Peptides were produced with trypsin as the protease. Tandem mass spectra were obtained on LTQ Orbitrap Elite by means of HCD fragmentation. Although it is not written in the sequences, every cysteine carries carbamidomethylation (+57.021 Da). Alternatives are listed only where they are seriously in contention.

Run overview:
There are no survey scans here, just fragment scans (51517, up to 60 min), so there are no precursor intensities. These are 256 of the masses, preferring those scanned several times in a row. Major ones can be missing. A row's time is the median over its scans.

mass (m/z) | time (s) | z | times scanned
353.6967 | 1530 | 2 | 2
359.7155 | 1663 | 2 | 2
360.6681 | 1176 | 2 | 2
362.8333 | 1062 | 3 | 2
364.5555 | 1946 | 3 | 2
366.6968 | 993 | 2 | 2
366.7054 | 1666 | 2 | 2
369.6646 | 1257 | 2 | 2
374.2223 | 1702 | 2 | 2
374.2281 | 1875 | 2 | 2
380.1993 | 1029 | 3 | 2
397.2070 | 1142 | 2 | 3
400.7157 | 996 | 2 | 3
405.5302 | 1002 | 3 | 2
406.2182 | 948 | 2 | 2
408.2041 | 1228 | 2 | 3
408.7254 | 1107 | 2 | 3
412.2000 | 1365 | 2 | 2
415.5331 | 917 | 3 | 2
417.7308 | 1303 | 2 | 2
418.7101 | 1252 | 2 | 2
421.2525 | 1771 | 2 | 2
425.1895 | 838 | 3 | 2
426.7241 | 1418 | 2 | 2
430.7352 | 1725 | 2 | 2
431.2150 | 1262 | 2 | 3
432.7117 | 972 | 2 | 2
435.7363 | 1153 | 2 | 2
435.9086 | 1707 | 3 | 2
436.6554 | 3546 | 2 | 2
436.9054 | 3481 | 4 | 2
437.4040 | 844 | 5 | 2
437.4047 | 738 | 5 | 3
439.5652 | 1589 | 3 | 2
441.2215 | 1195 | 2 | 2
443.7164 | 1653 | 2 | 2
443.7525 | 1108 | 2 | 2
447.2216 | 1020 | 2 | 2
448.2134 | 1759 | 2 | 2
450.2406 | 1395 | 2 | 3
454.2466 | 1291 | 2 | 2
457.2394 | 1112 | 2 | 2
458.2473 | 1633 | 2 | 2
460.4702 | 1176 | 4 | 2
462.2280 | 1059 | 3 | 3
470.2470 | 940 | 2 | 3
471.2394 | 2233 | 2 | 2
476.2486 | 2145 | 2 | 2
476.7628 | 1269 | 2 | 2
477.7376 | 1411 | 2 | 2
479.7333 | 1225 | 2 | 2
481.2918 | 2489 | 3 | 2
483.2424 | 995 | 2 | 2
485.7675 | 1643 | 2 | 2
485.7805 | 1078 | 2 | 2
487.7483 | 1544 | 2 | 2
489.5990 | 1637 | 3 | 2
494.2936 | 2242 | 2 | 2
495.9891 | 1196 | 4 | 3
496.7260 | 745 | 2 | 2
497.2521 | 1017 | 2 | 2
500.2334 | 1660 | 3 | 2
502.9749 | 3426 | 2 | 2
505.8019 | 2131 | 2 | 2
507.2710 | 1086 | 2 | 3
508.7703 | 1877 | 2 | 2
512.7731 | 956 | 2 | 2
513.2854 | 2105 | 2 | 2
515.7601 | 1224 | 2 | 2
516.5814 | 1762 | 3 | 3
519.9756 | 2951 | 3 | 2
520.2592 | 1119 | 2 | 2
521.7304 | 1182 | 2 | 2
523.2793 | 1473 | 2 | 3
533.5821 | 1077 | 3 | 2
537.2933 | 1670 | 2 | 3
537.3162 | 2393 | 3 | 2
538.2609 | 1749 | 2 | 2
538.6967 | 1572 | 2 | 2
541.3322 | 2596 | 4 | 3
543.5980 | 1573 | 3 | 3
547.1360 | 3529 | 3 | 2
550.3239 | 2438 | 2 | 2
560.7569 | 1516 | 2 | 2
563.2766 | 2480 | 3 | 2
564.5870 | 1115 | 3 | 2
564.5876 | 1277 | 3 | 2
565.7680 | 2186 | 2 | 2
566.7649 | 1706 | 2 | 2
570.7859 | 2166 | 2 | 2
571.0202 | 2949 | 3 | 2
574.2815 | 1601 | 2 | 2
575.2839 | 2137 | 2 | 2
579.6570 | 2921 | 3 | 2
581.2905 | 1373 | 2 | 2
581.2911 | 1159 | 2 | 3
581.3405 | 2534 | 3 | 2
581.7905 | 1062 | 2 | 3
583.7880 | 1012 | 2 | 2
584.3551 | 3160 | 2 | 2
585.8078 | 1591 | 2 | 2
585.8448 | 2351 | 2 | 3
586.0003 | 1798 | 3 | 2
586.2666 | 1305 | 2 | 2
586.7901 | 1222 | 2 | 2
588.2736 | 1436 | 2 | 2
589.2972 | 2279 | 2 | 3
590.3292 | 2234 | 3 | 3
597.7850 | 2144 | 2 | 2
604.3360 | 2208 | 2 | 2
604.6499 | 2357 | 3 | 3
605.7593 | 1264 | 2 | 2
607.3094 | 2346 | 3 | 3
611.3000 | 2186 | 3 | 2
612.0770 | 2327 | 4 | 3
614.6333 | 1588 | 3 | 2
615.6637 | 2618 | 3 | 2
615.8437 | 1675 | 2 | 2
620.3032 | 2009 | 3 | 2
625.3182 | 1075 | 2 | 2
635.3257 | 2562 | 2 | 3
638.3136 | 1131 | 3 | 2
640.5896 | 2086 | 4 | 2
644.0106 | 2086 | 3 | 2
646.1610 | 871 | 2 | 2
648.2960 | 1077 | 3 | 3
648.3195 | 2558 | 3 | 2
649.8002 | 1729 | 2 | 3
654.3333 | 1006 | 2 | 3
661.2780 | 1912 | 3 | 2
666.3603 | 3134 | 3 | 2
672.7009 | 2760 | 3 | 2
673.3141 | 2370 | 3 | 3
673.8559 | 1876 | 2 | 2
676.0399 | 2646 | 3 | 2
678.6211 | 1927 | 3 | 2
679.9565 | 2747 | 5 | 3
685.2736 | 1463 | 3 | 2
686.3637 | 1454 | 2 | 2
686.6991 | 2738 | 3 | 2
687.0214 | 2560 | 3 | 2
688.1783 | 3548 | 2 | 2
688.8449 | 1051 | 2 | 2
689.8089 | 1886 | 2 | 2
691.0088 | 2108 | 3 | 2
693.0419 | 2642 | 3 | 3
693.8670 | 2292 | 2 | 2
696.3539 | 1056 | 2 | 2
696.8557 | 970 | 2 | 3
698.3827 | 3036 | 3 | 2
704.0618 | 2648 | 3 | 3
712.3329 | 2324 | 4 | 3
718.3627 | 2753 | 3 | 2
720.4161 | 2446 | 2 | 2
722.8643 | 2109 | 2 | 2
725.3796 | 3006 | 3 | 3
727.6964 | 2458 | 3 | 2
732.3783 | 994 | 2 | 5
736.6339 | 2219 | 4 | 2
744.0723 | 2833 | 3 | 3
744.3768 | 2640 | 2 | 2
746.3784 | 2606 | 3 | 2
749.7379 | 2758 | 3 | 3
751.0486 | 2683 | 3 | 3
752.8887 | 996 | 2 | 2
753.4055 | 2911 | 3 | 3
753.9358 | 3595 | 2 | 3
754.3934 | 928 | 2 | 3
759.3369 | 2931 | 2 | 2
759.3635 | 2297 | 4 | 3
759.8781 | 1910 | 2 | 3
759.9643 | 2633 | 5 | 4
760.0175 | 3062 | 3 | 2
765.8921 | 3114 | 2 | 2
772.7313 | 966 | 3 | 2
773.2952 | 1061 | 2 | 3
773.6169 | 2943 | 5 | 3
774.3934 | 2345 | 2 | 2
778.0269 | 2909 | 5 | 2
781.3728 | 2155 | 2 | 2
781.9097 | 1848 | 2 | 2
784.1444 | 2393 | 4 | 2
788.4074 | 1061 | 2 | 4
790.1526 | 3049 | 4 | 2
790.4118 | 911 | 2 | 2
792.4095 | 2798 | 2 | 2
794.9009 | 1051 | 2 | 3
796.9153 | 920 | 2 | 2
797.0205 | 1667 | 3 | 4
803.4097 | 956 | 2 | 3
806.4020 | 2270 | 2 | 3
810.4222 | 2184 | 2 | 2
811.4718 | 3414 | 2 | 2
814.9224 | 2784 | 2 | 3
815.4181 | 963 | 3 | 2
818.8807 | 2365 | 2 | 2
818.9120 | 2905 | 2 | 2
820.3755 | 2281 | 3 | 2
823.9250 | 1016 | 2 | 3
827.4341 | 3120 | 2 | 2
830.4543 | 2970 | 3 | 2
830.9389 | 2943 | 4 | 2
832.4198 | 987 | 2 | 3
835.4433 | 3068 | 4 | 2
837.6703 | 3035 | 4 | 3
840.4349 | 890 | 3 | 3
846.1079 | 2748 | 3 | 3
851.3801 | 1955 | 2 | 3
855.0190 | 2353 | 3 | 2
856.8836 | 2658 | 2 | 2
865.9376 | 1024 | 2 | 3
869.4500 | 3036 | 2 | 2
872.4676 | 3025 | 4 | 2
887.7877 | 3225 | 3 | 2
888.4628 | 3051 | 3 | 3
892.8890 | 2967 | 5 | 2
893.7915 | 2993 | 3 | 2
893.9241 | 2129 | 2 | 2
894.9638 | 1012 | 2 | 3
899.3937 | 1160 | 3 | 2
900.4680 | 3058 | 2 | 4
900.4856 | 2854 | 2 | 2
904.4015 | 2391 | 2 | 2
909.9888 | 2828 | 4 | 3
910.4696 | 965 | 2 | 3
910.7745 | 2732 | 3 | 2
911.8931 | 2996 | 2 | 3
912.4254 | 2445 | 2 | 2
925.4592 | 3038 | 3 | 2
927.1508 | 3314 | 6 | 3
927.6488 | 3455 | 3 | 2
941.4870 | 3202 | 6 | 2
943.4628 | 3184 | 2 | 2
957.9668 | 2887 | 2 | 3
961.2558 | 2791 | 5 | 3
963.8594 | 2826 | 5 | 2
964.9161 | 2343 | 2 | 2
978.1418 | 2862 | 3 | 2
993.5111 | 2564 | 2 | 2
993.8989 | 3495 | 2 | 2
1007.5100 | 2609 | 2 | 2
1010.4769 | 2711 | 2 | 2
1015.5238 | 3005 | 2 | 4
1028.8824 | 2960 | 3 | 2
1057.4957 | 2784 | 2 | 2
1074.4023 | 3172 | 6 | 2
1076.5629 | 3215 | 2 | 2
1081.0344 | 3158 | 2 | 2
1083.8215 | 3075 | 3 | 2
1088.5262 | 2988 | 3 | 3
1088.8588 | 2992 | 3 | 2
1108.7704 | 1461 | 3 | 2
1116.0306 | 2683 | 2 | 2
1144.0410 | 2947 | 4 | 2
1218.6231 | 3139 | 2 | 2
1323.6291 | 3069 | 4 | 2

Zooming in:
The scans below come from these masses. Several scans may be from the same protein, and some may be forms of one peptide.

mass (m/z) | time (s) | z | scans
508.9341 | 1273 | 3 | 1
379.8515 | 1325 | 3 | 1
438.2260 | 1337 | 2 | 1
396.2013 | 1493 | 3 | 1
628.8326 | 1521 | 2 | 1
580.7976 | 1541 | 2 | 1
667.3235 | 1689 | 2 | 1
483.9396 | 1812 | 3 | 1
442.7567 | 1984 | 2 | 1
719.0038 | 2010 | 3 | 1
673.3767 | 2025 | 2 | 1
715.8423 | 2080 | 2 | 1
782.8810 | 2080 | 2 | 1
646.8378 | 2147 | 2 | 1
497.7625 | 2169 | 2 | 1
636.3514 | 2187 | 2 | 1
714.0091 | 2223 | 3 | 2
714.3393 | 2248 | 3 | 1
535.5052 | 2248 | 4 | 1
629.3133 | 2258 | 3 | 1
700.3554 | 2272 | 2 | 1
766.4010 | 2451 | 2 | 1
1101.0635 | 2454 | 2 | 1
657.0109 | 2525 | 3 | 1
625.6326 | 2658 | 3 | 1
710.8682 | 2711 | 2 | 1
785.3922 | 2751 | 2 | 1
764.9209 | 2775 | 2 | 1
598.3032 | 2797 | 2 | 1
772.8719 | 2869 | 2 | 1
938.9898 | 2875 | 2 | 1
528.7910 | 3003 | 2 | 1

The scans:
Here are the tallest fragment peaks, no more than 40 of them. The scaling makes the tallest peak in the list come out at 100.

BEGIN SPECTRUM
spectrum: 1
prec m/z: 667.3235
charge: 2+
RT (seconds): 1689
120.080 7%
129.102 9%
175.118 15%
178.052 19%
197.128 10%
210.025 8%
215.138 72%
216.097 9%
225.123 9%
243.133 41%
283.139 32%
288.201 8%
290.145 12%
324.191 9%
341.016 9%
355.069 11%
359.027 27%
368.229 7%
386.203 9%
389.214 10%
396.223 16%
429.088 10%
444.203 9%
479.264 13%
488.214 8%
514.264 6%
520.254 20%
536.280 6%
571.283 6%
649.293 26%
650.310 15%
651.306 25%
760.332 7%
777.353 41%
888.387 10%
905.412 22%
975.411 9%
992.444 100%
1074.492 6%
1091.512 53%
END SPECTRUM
Hits: {"EIVSQQEMVDR": "high, 99%"}
Labelled peaks: 175.12 [y1], 290.15 [y2], 389.21 [y3], 520.25 [y4], 649.29 [y5], 777.35 [y6], 905.41 [y7], 992.44 [y8], 1091.51 [y9], 243.13 [b2], 760.33 [y6-NH3], 888.39 [y7-NH3], 444.20 [y7-H2O++], 975.41 [y8-NH3], 488.21 [y8-NH3++], 1074.49 [y9-NH3], 225.12 [b2-H2O], 324.19 [b3-H2O], 215.14 [a2], 216.10 [internal SQ]

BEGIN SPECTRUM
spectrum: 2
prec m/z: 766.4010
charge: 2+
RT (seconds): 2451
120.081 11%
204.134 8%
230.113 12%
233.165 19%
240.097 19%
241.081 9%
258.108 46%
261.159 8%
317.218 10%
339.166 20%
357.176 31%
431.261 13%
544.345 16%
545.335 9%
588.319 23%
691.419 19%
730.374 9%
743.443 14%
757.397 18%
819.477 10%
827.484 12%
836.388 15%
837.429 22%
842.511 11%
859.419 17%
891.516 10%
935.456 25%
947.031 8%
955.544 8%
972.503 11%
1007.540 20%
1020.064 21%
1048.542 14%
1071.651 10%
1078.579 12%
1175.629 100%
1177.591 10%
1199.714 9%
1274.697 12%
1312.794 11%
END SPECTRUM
Hits: {"QEVPAGIYEVEIGK": "high, 99%"}
Labelled peaks: 204.13 [y2], 317.22 [y3], 837.43 [y7], 1007.54 [y9], 1078.58 [y10], 1175.63 [y11], 588.32 [y11++], 1274.70 [y12], 258.11 [b2], 357.18 [b3], 240.10 [b2-H2O], 241.08 [b2-NH3], 339.17 [b3-H2O], 230.11 [a2], 757.40 [prec-H2O++]

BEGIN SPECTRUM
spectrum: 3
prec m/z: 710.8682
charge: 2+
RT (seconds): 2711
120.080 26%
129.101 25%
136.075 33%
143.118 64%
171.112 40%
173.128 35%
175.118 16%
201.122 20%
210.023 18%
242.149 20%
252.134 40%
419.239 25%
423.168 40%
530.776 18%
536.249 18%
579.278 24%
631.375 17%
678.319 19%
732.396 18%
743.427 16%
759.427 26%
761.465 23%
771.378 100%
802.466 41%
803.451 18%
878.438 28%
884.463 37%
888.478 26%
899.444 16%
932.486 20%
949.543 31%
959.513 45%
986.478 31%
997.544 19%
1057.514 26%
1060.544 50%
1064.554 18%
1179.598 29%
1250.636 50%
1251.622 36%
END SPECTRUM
Hits: {"AVADDFSAVDGIIK": "fairly high, 90%"}
Labelled peaks: 802.47 [y8], 949.54 [y9], 1064.55 [y10], 1179.60 [y11], 1250.64 [y12], 171.11 [b2], 242.15 [b3], 129.10 [y1-H2O], 143.12 [a2], 120.08 [F immonium]

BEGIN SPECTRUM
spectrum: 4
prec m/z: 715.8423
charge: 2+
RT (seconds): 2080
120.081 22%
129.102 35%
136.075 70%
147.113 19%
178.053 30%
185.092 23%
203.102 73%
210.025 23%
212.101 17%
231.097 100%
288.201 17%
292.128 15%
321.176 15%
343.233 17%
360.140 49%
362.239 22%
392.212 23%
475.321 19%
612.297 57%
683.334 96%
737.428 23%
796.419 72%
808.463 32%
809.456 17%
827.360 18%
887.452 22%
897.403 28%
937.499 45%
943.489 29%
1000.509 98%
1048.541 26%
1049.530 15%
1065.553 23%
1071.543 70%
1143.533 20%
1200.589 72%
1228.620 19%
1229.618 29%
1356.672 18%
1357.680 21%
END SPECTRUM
Hits: {"TEEAGFIAGYASSK": "high, 99%"}
Labelled peaks: 147.11 [y1], 321.18 [y3], 392.21 [y4], 612.30 [y6], 683.33 [y7], 796.42 [y8], 943.49 [y9], 1000.51 [y10], 1071.54 [y11], 1200.59 [y12], 231.10 [b2], 360.14 [b3], 129.10 [y1-H2O], 203.10 [a2], 292.13 [internal AGY], 120.08 [F immonium], 136.08 [Y immonium]

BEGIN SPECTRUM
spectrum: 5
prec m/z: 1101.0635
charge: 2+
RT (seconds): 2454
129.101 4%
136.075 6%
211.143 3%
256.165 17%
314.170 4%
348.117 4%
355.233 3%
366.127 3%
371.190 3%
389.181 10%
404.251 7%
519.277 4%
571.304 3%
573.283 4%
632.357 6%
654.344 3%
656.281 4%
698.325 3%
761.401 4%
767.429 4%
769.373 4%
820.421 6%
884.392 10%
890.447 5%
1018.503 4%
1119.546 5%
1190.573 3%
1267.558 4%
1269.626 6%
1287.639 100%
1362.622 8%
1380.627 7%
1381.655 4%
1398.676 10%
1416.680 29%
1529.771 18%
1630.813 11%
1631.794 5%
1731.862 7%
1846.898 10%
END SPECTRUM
Hits: {"GVVVDTTLEPATQEEIDGTVK": "high, 99%"}
Labelled peaks: 404.25 [y4], 519.28 [y5], 632.36 [y6], 761.40 [y7], 890.45 [y8], 1018.50 [y9], 1119.55 [y10], 1190.57 [y11], 1287.64 [y12], 1416.68 [y13], 1529.77 [y14], 1630.81 [y15], 1731.86 [y16], 1846.90 [y17], 256.17 [b3], 355.23 [b4], 571.30 [b6], 1269.63 [y12-H2O], 1398.68 [y13-H2O], 654.34 [b7-H2O], 767.43 [b8-H2O], 129.10 [a2], 314.17 [internal VVD]

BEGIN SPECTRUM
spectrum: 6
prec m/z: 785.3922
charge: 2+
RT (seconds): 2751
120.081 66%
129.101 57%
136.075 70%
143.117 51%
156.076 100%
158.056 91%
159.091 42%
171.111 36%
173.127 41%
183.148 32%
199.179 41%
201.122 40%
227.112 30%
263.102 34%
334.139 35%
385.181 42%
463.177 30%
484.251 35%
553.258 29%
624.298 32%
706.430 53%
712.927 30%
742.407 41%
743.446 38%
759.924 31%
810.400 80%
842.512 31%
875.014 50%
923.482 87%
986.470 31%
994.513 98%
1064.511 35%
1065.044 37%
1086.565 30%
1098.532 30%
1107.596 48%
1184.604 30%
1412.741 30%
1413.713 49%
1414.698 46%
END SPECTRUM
Hits: {"FDAELALSVAQYDK": "high, 99%"}
Labelled peaks: 553.26 [y4], 624.30 [y5], 810.40 [y7], 923.48 [y8], 994.51 [y9], 1107.60 [y10], 263.10 [b2], 334.14 [b3], 463.18 [b4], 129.10 [y1-H2O], 120.08 [F immonium], 136.08 [Y immonium]

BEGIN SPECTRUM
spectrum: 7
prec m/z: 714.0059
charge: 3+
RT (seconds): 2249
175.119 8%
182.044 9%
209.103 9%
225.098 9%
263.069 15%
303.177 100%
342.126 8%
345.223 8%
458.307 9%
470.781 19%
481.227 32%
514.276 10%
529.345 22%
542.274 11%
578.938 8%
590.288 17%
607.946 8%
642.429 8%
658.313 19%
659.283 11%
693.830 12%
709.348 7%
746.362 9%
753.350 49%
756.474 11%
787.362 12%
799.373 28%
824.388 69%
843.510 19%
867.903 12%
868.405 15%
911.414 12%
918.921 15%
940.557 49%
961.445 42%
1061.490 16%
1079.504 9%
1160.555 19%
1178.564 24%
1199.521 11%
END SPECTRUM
Hits: {"FGISHGFMTTVHAYTADQR with an M+1 precursor": "high, 99%"}
Labelled peaks: 175.12 [y1], 303.18 [y2], 590.29 [y5], 753.35 [y6], 824.39 [y7], 961.45 [y8], 481.23 [y8++], 799.37 [y14++], 867.90 [y15++], 911.41 [y16++], 607.95 [y16+++], 542.27 [b5], 746.36 [b7], 1079.50 [b10], 1178.56 [b11], 658.31 [b12++], 693.83 [b13++], 918.92 [b17++], 1061.49 [b10-H2O], 1160.56 [b11-H2O], 514.28 [a5], 209.10 [internal HA], 225.10 [internal SH], 868.41 [y15++ 13C]

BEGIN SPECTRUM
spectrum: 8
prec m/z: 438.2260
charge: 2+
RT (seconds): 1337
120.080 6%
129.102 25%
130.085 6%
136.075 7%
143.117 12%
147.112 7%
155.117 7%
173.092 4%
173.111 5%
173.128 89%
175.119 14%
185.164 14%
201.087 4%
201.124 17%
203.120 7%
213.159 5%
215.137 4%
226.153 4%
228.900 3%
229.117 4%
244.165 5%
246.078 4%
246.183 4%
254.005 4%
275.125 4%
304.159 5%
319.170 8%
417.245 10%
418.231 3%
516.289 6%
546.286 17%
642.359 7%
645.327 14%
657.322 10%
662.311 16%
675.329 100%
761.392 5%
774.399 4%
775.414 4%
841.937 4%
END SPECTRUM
Hits: {"TVEELER": "high, 99%"}
Labelled peaks: 175.12 [y1], 304.16 [y2], 417.25 [y3], 546.29 [y4], 675.33 [y5], 774.40 [y6], 201.12 [b2], 657.32 [y5-H2O], 173.13 [a2], 229.12 [internal VE]

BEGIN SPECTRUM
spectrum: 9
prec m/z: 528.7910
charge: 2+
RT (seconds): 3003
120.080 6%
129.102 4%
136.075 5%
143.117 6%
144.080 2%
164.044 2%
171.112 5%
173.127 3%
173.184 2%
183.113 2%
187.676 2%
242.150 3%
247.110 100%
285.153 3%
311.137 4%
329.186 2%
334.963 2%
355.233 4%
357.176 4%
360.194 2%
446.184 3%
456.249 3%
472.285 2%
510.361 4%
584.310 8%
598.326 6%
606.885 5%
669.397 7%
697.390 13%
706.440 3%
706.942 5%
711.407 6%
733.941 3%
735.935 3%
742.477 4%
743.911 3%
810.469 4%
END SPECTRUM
Hits: {"VAEGVQLLPM": "high, 99%"}
Labelled peaks: 247.11 [y2], 360.19 [y3], 171.11 [b2], 357.18 [b4], 456.25 [b5], 584.31 [b6], 697.39 [b7], 810.47 [b8], 143.12 [a2], 242.15 [internal QL], 285.15 [internal GVQ], 355.23 [internal QLL]

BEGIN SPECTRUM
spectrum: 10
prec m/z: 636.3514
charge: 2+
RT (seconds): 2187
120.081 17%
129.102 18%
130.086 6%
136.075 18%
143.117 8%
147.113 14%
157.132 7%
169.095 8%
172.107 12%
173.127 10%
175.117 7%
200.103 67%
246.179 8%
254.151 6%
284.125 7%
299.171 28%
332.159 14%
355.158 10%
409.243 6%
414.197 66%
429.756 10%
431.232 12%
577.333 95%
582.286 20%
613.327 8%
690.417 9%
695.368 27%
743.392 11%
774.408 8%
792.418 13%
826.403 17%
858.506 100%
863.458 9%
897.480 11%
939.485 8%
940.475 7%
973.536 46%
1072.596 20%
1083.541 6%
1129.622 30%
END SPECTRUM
Hits: {"AAGVDPAIPAYVK": "high, 99%"}
Labelled peaks: 147.11 [y1], 246.18 [y2], 409.24 [y3], 577.33 [y5], 690.42 [y6], 858.51 [y8], 429.76 [y8++], 973.54 [y9], 1072.60 [y10], 1129.62 [y11], 200.10 [b3], 299.17 [b4], 414.20 [b5], 582.29 [b7], 695.37 [b8], 792.42 [b9], 863.46 [b10], 129.10 [y1-H2O], 130.09 [y1-NH3], 774.41 [b9-H2O], 172.11 [a3], 169.10 [internal PA], 284.13 [internal DPA], 332.16 [internal PAY], 136.08 [Y immonium]

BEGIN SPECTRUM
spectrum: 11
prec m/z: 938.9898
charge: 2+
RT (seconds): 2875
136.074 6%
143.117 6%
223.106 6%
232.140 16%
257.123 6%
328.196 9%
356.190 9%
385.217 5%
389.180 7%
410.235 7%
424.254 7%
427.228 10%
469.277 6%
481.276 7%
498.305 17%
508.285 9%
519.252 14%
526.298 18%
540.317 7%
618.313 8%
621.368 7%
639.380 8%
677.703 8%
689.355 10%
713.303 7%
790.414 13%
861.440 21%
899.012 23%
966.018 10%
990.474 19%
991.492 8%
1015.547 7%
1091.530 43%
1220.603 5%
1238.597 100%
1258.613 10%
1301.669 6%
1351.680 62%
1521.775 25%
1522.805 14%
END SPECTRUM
Hits: {"AVGGAGLIFTEATAVTADGR": "high, 99%"}
Labelled peaks: 232.14 [y2], 519.25 [y5], 618.31 [y6], 689.36 [y7], 790.41 [y8], 861.44 [y9], 990.47 [y10], 1091.53 [y11], 1238.60 [y12], 1351.68 [y13], 1521.78 [y15], 356.19 [b5], 526.30 [b7], 639.38 [b8], 1220.60 [y12-H2O], 508.29 [b7-H2O], 621.37 [b8-H2O], 143.12 [a2], 328.20 [a5], 498.31 [a7]

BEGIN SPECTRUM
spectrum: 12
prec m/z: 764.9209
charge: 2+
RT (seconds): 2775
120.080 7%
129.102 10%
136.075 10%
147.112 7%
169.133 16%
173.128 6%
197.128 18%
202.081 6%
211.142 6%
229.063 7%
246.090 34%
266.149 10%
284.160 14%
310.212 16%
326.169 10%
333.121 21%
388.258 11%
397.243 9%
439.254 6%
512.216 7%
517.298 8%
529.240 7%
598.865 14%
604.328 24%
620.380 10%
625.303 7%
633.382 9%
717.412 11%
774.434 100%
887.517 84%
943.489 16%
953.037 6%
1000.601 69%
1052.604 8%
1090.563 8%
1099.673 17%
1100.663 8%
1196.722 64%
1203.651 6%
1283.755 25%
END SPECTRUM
Hits: {"MNSPVILGISEGALK": "high, 99%"}
Labelled peaks: 147.11 [y1], 388.26 [y4], 517.30 [y5], 604.33 [y6], 717.41 [y7], 774.43 [y8], 887.52 [y9], 1000.60 [y10], 1099.67 [y11], 1196.72 [y12], 598.87 [y12++], 1283.76 [y13], 246.09 [b2], 333.12 [b3], 529.24 [b5], 129.10 [y1-H2O], 229.06 [b2-NH3], 512.22 [b5-NH3], 625.30 [b6-NH3], 169.13 [internal PV-CO], 197.13 [internal PV], 202.08 [internal NS], 266.15 [internal SPV-H2O], 284.16 [internal SPV], 310.21 [internal PVI], 397.24 [internal SPVI]

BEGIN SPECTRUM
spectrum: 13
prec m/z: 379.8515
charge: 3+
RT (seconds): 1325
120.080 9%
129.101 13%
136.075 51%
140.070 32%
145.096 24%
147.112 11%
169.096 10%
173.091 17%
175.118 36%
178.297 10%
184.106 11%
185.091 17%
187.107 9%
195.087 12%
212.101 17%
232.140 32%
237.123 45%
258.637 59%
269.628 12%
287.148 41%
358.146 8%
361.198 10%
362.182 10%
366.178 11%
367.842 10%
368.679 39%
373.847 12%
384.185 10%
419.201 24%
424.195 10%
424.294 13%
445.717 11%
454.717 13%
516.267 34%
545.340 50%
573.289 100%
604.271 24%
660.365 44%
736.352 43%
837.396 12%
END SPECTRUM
Hits: {"QTATYGHFGR": "high, 99%"}
Labelled peaks: 175.12 [y1], 232.14 [y2], 516.27 [y4], 258.64 [y4++], 573.29 [y5], 287.15 [y5++], 736.35 [y6], 368.68 [y6++], 837.40 [y7], 419.20 [y7++], 454.72 [y8++], 361.20 [y3-H2O], 362.18 [y3-NH3], 445.72 [y8-H2O++], 212.10 [b2-H2O], 384.19 [b4-H2O], 604.27 [b6-H2O], 373.85 [prec-H2O+++], 145.10 [internal TA-CO], 173.09 [internal TA], 195.09 [internal GH], 120.08 [F immonium], 136.08 [Y immonium]

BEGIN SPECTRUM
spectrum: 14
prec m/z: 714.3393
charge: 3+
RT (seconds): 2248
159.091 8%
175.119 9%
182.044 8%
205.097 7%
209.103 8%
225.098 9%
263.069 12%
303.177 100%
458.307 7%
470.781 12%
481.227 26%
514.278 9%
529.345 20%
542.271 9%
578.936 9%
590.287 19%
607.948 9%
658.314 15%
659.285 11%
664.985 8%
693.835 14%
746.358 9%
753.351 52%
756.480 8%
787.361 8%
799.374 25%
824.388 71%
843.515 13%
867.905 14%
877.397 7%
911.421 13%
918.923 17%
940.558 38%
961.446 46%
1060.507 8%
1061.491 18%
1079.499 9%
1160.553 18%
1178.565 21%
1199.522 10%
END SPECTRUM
Hits: {"FGISHGFMTTVHAYTADQR with an M+2 precursor": "high, 99%"}
Labelled peaks: 175.12 [y1], 303.18 [y2], 590.29 [y5], 753.35 [y6], 824.39 [y7], 961.45 [y8], 481.23 [y8++], 1060.51 [y9], 799.37 [y14++], 867.91 [y15++], 911.42 [y16++], 607.95 [y16+++], 205.10 [b2], 542.27 [b5], 746.36 [b7], 877.40 [b8], 1079.50 [b10], 1178.57 [b11], 658.31 [b12++], 693.84 [b13++], 918.92 [b17++], 1061.49 [b10-H2O], 1160.55 [b11-H2O], 514.28 [a5], 209.10 [internal HA], 225.10 [internal SH]

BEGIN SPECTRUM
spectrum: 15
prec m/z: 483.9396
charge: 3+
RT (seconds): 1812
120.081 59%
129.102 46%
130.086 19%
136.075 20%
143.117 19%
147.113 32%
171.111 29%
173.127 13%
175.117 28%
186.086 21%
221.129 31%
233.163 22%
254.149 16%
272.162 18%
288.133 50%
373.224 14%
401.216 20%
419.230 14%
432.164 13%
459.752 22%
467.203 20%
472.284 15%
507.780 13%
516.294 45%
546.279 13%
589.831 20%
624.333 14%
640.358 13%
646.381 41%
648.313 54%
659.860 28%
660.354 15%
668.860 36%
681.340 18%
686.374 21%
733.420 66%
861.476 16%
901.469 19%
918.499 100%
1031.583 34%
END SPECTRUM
Hits: {"LGTFLGQSGSNLKK": "high, 99%"}
Labelled peaks: 147.11 [y1], 646.38 [y6], 733.42 [y7], 861.48 [y8], 918.50 [y9], 459.75 [y9++], 1031.58 [y10], 516.29 [y10++], 589.83 [y11++], 640.36 [y12++], 668.86 [y13++], 171.11 [b2], 272.16 [b3], 419.23 [b4], 129.10 [y1-H2O], 130.09 [y1-NH3], 901.47 [y9-NH3], 507.78 [y10-NH3++], 659.86 [y13-H2O++], 660.35 [y13-NH3++], 254.15 [b3-H2O], 401.22 [b4-H2O], 143.12 [a2], 186.09 [internal GQ], 120.08 [F immonium]

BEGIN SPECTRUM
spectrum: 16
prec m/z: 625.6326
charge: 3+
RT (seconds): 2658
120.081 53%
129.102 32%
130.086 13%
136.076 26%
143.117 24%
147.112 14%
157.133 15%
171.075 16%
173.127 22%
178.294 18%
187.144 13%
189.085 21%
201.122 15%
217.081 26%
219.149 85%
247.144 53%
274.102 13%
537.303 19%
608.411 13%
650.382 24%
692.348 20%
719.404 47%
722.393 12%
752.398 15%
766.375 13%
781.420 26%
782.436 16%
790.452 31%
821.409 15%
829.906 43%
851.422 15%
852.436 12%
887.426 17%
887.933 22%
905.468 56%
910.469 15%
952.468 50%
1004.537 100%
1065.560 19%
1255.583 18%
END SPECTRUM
Hits: {"TDGAFKDETEMLNYLK": "high, 99%"}
Labelled peaks: 147.11 [y1], 537.30 [y4], 650.38 [y5], 781.42 [y6], 910.47 [y7], 1255.58 [y10], 692.35 [y11++], 829.91 [y14++], 887.43 [y15++], 217.08 [b2], 274.10 [b3], 129.10 [y1-H2O], 130.09 [y1-NH3], 189.09 [a2], 120.08 [F immonium], 136.08 [Y immonium], 887.93 [y15++ 13C]

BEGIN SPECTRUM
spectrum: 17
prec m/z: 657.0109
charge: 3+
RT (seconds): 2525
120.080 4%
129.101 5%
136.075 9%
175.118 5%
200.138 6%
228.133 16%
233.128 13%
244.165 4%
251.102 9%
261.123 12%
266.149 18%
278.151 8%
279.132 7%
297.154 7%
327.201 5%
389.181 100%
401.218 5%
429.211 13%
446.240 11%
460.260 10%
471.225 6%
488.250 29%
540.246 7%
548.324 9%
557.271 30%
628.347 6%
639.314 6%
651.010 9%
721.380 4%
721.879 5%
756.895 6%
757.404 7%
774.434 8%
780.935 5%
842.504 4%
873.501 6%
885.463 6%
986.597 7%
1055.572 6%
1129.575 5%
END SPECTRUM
Hits: {"QAGSLAAAGLYALDHQVQR": "fairly high, 90%"}
Labelled peaks: 175.12 [y1], 1129.58 [y9], 721.38 [y13++], 756.90 [y14++], 885.46 [y17++], 651.01 [prec-H2O+++], 136.08 [Y immonium], 721.88 [y13++ 13C], 757.40 [y14++ 13C]

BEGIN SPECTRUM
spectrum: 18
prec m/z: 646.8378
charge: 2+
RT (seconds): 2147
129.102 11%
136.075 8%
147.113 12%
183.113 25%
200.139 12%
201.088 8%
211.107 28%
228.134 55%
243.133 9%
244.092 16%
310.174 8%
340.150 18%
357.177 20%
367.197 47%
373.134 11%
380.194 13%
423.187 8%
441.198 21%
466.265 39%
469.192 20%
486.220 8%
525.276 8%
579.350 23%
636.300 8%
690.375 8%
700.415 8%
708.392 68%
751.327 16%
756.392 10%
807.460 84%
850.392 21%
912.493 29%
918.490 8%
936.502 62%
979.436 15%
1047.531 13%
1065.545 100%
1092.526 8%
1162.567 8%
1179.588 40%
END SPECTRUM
Hits: {"LNEEVEIVGYK": "high, 99%"}
Labelled peaks: 147.11 [y1], 310.17 [y2], 367.20 [y3], 466.27 [y4], 579.35 [y5], 708.39 [y6], 807.46 [y7], 936.50 [y8], 1065.55 [y9], 1179.59 [y10], 228.13 [b2], 357.18 [b3], 486.22 [b4], 129.10 [y1-H2O], 690.38 [y6-H2O], 918.49 [y8-H2O], 1047.53 [y9-H2O], 1162.57 [y10-NH3], 211.11 [b2-NH3], 340.15 [b3-NH3], 469.19 [b4-NH3], 200.14 [a2], 243.13 [internal EI], 244.09 [internal NE], 373.13 [internal NEE], 136.08 [Y immonium]

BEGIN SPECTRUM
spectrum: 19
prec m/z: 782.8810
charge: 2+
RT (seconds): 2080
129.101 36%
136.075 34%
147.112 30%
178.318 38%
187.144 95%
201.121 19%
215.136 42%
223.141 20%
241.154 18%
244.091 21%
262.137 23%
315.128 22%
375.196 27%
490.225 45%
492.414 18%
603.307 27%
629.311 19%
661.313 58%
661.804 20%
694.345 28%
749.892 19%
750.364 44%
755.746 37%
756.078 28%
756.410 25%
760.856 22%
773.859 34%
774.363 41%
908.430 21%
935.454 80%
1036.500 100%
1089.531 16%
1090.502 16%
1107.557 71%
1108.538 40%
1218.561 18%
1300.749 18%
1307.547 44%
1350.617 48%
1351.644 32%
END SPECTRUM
Hits: {"TLDQATGQFLDNNK": "high, 99%"}
Labelled peaks: 147.11 [y1], 375.20 [y3], 490.23 [y4], 603.31 [y5], 750.36 [y6], 935.45 [y8], 1036.50 [y9], 1350.62 [y12], 215.14 [b2], 129.10 [y1-H2O], 1089.53 [y10-H2O], 1090.50 [y10-NH3], 1218.56 [y11-NH3], 187.14 [a2], 774.36 [prec-NH3++], 244.09 [internal DQ], 315.13 [internal DQA]

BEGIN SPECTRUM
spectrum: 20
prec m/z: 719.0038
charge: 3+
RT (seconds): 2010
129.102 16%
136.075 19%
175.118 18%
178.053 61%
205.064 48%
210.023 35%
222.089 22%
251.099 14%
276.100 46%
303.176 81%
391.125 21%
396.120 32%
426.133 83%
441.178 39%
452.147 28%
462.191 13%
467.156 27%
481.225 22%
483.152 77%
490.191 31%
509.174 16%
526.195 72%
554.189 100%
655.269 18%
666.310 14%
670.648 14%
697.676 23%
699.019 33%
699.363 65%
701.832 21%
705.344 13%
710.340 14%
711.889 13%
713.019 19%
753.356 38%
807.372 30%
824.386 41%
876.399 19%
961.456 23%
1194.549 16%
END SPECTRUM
Hits: {"FGISHGFM[+15.9949]TTVHAYTADQR": "fairly high, 90%"}
Labelled peaks: 175.12 [y1], 303.18 [y2], 753.36 [y6], 824.39 [y7], 961.46 [y8], 481.23 [y8++], 807.37 [y14++], 1194.55 [b11], 666.31 [b12++], 701.83 [b13++], 136.08 [Y immonium]

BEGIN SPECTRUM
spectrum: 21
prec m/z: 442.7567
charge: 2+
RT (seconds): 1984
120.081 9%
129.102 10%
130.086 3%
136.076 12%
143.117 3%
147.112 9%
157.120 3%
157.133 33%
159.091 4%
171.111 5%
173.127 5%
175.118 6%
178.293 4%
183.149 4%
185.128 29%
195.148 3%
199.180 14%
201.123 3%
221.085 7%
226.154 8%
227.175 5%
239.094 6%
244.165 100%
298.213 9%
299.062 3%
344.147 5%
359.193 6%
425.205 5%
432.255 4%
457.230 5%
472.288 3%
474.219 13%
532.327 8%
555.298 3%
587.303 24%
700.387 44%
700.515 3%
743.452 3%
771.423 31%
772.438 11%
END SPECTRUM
Hits: {"LALIDDPK": "high, 99%"}
Labelled peaks: 147.11 [y1], 244.17 [y2], 359.19 [y3], 474.22 [y4], 587.30 [y5], 700.39 [y6], 771.42 [y7], 185.13 [b2], 298.21 [b3], 129.10 [y1-H2O], 130.09 [y1-NH3], 226.15 [y2-H2O], 157.13 [a2], 199.18 [internal LI-CO], 227.18 [internal LI], 344.15 [internal IDD], 457.23 [internal LIDD]

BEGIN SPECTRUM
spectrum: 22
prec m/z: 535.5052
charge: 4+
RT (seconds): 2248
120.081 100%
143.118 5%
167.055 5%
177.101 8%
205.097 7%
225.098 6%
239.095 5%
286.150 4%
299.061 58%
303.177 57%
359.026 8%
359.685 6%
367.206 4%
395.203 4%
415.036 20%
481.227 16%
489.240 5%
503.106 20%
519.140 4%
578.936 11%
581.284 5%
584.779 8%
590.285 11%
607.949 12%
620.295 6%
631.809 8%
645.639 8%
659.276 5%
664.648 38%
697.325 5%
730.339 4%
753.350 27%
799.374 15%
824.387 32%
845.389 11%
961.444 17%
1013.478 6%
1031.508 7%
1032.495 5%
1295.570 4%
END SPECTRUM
Relative to scan 20, the neutral mass is about 16.00 Da lighter. Recurring here: scan 20's y2, y6, y7, y8 and y8++. Shifted by that mass, divided by the ion's charge: that scan's y14++ to 799.37.
Hits: {"FGISHGFMTTVHAYTADQR": "high, 99%"}
Labelled peaks: 303.18 [y2], 489.24 [y4], 590.29 [y5], 753.35 [y6], 824.39 [y7], 961.44 [y8], 481.23 [y8++], 581.28 [y10++], 631.81 [y11++], 697.33 [y12++], 799.37 [y14++], 578.94 [y15+++], 607.95 [y16+++], 645.64 [y17+++], 664.65 [y18+++], 205.10 [b2], 286.15 [y2-NH3], 177.10 [a2], 225.10 [internal SH], 395.20 [internal GISH], 120.08 [F immonium]

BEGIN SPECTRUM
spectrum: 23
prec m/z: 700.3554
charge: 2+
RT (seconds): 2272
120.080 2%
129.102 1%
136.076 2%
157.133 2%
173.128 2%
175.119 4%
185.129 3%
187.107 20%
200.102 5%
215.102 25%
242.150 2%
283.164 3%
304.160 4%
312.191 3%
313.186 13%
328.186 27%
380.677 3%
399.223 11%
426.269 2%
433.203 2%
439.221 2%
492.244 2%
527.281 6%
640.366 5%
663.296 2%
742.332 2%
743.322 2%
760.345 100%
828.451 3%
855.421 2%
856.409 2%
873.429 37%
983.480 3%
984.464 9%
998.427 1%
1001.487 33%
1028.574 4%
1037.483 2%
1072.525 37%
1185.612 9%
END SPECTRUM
Hits: {"DVLAQLPTEEER": "high, 99%"}
Labelled peaks: 175.12 [y1], 304.16 [y2], 433.20 [y3], 663.30 [y5], 760.35 [y6], 380.68 [y6++], 873.43 [y7], 1001.49 [y8], 1072.53 [y9], 1185.61 [y10], 215.10 [b2], 328.19 [b3], 399.22 [b4], 527.28 [b5], 640.37 [b6], 742.33 [y6-H2O], 743.32 [y6-NH3], 855.42 [y7-H2O], 856.41 [y7-NH3], 983.48 [y8-H2O], 984.46 [y8-NH3], 492.24 [y8-H2O++], 187.11 [a2], 157.13 [internal LA-CO], 185.13 [internal LA], 200.10 [internal AQ], 242.15 [internal QL], 312.19 [internal LPT], 313.19 [internal LAQ], 426.27 [internal LAQL]

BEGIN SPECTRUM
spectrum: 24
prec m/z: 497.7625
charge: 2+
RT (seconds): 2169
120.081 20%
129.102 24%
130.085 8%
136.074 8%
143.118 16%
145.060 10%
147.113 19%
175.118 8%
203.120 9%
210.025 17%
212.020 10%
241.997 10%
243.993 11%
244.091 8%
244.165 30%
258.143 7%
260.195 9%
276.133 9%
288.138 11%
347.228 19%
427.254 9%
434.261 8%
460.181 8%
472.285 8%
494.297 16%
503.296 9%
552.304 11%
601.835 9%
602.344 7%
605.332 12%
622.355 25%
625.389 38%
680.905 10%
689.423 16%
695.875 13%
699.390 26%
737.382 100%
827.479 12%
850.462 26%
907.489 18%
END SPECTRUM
Hits: {"SGLDQFSIK": "high, 99%"}
Labelled peaks: 147.11 [y1], 260.20 [y2], 347.23 [y3], 494.30 [y4], 622.36 [y5], 737.38 [y6], 850.46 [y7], 907.49 [y8], 145.06 [b2], 258.14 [b3], 129.10 [y1-H2O], 130.09 [y1-NH3], 605.33 [y5-NH3], 244.09 [internal DQ], 276.13 [internal QF], 120.08 [F immonium]

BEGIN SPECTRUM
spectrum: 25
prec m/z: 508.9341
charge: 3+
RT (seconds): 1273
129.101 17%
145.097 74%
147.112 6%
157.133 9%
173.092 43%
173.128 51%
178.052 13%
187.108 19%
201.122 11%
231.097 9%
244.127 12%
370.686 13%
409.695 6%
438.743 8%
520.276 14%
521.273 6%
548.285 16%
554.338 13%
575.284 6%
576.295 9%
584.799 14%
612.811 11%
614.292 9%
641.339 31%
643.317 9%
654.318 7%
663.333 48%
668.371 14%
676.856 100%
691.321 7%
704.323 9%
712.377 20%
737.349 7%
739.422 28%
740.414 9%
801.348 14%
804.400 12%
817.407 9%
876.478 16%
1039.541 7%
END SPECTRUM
Hits: {"TAALEYHANPRPGK": "high, 99%"}
Labelled peaks: 147.11 [y1], 554.34 [y5], 739.42 [y7], 876.48 [y8], 438.74 [y8++], 1039.54 [y9], 520.28 [y9++], 584.80 [y10++], 641.34 [y11++], 676.86 [y12++], 712.38 [y13++], 173.09 [b2], 244.13 [b3], 612.81 [b11++], 129.10 [y1-H2O], 187.11 [y2-NH3], 145.10 [a2]

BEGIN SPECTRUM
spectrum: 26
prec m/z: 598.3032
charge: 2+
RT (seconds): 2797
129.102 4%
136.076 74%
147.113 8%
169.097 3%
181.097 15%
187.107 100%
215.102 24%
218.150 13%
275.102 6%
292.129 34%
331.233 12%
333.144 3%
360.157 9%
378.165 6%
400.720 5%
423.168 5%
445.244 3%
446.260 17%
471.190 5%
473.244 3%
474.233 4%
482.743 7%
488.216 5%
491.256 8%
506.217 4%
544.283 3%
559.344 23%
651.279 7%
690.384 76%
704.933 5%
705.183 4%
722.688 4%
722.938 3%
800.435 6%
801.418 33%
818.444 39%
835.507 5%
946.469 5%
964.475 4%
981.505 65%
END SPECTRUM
Hits: {"DVYQMLDIAK": "high, 99%"}
Labelled peaks: 147.11 [y1], 218.15 [y2], 331.23 [y3], 446.26 [y4], 559.34 [y5], 690.38 [y6], 818.44 [y7], 981.51 [y8], 491.26 [y8++], 215.10 [b2], 378.17 [b3], 129.10 [y1-H2O], 800.44 [y7-H2O], 801.42 [y7-NH3], 400.72 [y7-H2O++], 964.48 [y8-NH3], 482.74 [y8-NH3++], 360.16 [b3-H2O], 488.22 [b4-H2O], 187.11 [a2], 292.13 [internal YQ], 423.17 [internal YQM], 473.24 [internal MLDI], 136.08 [Y immonium]

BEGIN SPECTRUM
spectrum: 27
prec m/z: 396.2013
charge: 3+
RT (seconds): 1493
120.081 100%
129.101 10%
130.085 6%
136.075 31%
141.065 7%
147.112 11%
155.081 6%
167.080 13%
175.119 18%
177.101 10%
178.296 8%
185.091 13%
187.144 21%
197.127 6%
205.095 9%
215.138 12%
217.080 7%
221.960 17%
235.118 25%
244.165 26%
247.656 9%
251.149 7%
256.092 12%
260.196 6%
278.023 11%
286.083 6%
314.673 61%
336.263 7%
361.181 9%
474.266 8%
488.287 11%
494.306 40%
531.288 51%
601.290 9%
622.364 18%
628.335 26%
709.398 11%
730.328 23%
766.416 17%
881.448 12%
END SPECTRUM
Hits: {"FGTDGSGAPHLK": "fairly high, 90%"}
Labelled peaks: 147.11 [y1], 260.20 [y2], 494.31 [y4], 247.66 [y4++], 622.36 [y6], 709.40 [y7], 766.42 [y8], 881.45 [y9], 205.10 [b2], 129.10 [y1-H2O], 130.09 [y1-NH3], 177.10 [a2], 120.08 [F immonium]

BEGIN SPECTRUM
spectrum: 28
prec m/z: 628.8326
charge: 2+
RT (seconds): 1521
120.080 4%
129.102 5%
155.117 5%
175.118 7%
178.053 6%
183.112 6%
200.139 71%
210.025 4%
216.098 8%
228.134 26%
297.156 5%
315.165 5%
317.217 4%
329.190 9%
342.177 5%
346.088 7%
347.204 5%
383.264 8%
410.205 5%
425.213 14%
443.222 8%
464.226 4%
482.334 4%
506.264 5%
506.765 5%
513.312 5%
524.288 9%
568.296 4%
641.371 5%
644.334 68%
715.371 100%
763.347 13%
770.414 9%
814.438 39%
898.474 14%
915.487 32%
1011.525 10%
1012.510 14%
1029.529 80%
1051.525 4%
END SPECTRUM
Hits: {"NINTVAPAETAR": "high, 99%"}
Labelled peaks: 175.12 [y1], 347.20 [y3], 644.33 [y6], 715.37 [y7], 814.44 [y8], 915.49 [y9], 1029.53 [y10], 228.13 [b2], 342.18 [b3], 443.22 [b4], 329.19 [y3-H2O], 1012.51 [y10-NH3], 506.26 [y10-H2O++], 425.21 [b4-H2O], 200.14 [a2], 216.10 [internal NT], 297.16 [internal NTV-H2O], 315.17 [internal NTV], 506.77 [y10-H2O++ 13C]

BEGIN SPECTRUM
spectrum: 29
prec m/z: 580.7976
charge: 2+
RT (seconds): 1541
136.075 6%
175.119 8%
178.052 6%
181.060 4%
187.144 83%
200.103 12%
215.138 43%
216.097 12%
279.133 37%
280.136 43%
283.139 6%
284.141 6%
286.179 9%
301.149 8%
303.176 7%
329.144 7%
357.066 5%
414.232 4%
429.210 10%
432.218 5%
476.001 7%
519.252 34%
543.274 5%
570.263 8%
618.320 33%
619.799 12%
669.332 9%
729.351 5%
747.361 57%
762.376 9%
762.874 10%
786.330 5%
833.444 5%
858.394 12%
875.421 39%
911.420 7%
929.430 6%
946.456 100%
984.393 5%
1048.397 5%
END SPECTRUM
Hits: {"TLAQEVSEQR": "high, 99%"}
Labelled peaks: 175.12 [y1], 303.18 [y2], 432.22 [y3], 519.25 [y4], 618.32 [y5], 747.36 [y6], 875.42 [y7], 946.46 [y8], 215.14 [b2], 286.18 [b3], 414.23 [b4], 543.27 [b5], 301.15 [y5-NH3++], 729.35 [y6-H2O], 858.39 [y7-NH3], 429.21 [y7-H2O++], 929.43 [y8-NH3], 187.14 [a2], 200.10 [internal AQ], 329.14 [internal AQE]

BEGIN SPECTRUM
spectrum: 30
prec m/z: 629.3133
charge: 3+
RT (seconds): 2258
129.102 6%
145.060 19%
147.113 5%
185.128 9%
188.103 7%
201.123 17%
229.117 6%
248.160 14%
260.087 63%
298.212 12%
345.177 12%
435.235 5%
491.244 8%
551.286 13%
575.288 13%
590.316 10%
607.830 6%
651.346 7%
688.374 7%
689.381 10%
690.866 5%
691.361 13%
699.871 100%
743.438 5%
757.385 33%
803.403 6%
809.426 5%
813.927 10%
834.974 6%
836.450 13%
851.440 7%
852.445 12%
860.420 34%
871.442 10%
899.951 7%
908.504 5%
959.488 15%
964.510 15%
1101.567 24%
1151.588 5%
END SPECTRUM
Hits: {"SGDIDPSIHQFVVNETK": "high, 99%"}
Labelled peaks: 147.11 [y1], 248.16 [y2], 491.24 [y4], 590.32 [y5], 689.38 [y6], 836.45 [y7], 964.51 [y8], 1101.57 [y9], 551.29 [y9++], 607.83 [y10++], 651.35 [y11++], 699.87 [y12++], 757.39 [y13++], 813.93 [y14++], 871.44 [y15++], 899.95 [y16++], 145.06 [b2], 260.09 [b3], 129.10 [y1-H2O], 690.87 [y12-H2O++], 691.36 [y12-NH3++], 201.12 [internal SI], 229.12 [internal DI], 435.24 [internal PSIH]

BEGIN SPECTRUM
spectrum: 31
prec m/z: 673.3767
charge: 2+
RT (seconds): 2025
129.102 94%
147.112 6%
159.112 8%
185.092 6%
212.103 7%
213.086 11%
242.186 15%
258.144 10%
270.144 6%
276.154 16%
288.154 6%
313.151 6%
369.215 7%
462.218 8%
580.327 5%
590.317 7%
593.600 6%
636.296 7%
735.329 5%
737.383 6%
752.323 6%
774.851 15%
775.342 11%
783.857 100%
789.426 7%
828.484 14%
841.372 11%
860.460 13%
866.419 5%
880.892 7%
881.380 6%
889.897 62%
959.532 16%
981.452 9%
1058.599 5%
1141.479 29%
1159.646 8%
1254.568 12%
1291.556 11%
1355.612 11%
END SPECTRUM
Hits: {"SVTVVATHGIFSK": "fairly high, 90%"}
Labelled peaks: 147.11 [y1], 789.43 [y7], 860.46 [y8], 959.53 [y9], 1058.60 [y10], 1159.65 [y11], 580.33 [y11++], 288.15 [b3], 129.10 [y1-H2O], 270.14 [b3-H2O], 369.22 [b4-H2O], 159.11 [a2]

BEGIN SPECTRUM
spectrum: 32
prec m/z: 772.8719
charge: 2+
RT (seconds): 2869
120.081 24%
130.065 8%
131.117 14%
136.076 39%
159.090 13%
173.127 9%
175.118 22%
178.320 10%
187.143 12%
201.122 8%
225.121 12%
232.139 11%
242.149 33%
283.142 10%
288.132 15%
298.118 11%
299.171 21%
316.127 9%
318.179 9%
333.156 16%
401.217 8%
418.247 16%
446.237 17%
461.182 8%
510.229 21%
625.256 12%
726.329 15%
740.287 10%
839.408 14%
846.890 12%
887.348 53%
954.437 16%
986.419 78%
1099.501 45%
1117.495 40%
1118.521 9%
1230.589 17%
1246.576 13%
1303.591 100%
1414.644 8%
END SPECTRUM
Hits: {"IQGFIVFDDYGDR": "high, 99%"}
Labelled peaks: 175.12 [y1], 510.23 [y4], 625.26 [y5], 740.29 [y6], 887.35 [y7], 986.42 [y8], 1099.50 [y9], 1246.58 [y10], 1303.59 [y11], 242.15 [b2], 299.17 [b3], 446.24 [b4], 225.12 [b2-NH3], 318.18 [internal GFI], 333.16 [internal QGF], 120.08 [F immonium], 136.08 [Y immonium]

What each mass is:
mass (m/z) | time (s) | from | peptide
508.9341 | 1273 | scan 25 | TAALEYHANPRPGK
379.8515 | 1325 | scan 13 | QTATYGHFGR
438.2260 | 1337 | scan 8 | TVEELER
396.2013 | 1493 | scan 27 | FGTDGSGAPHLK
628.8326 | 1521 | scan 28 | NINTVAPAETAR
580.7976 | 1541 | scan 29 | TLAQEVSEQR
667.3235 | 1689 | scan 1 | EIVSQQEMVDR
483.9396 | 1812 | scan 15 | LGTFLGQSGSNLKK
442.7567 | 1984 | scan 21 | LALIDDPK
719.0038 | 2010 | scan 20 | FGISHGFM[+15.9949]TTVHAYTADQR
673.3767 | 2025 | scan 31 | SVTVVATHGIFSK
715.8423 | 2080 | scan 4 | TEEAGFIAGYASSK
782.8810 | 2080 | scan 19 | TLDQATGQFLDNNK
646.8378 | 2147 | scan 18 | LNEEVEIVGYK
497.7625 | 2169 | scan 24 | SGLDQFSIK
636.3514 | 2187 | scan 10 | AAGVDPAIPAYVK
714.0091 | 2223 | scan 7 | FGISHGFMTTVHAYTADQR with an M+1 precursor
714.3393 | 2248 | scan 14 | FGISHGFMTTVHAYTADQR with an M+2 precursor
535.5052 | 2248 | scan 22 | FGISHGFMTTVHAYTADQR
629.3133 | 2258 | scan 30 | SGDIDPSIHQFVVNETK
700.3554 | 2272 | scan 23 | DVLAQLPTEEER
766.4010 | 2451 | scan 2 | QEVPAGIYEVEIGK
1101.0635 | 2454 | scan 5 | GVVVDTTLEPATQEEIDGTVK
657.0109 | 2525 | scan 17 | QAGSLAAAGLYALDHQVQR
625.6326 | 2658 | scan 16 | TDGAFKDETEMLNYLK
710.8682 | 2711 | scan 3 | AVADDFSAVDGIIK
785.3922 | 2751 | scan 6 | FDAELALSVAQYDK
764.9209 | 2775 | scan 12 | MNSPVILGISEGALK
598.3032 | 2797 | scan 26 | DVYQMLDIAK
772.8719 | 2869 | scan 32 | IQGFIVFDDYGDR
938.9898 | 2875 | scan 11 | AVGGAGLIFTEATAVTADGR
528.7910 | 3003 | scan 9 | VAEGVQLLPM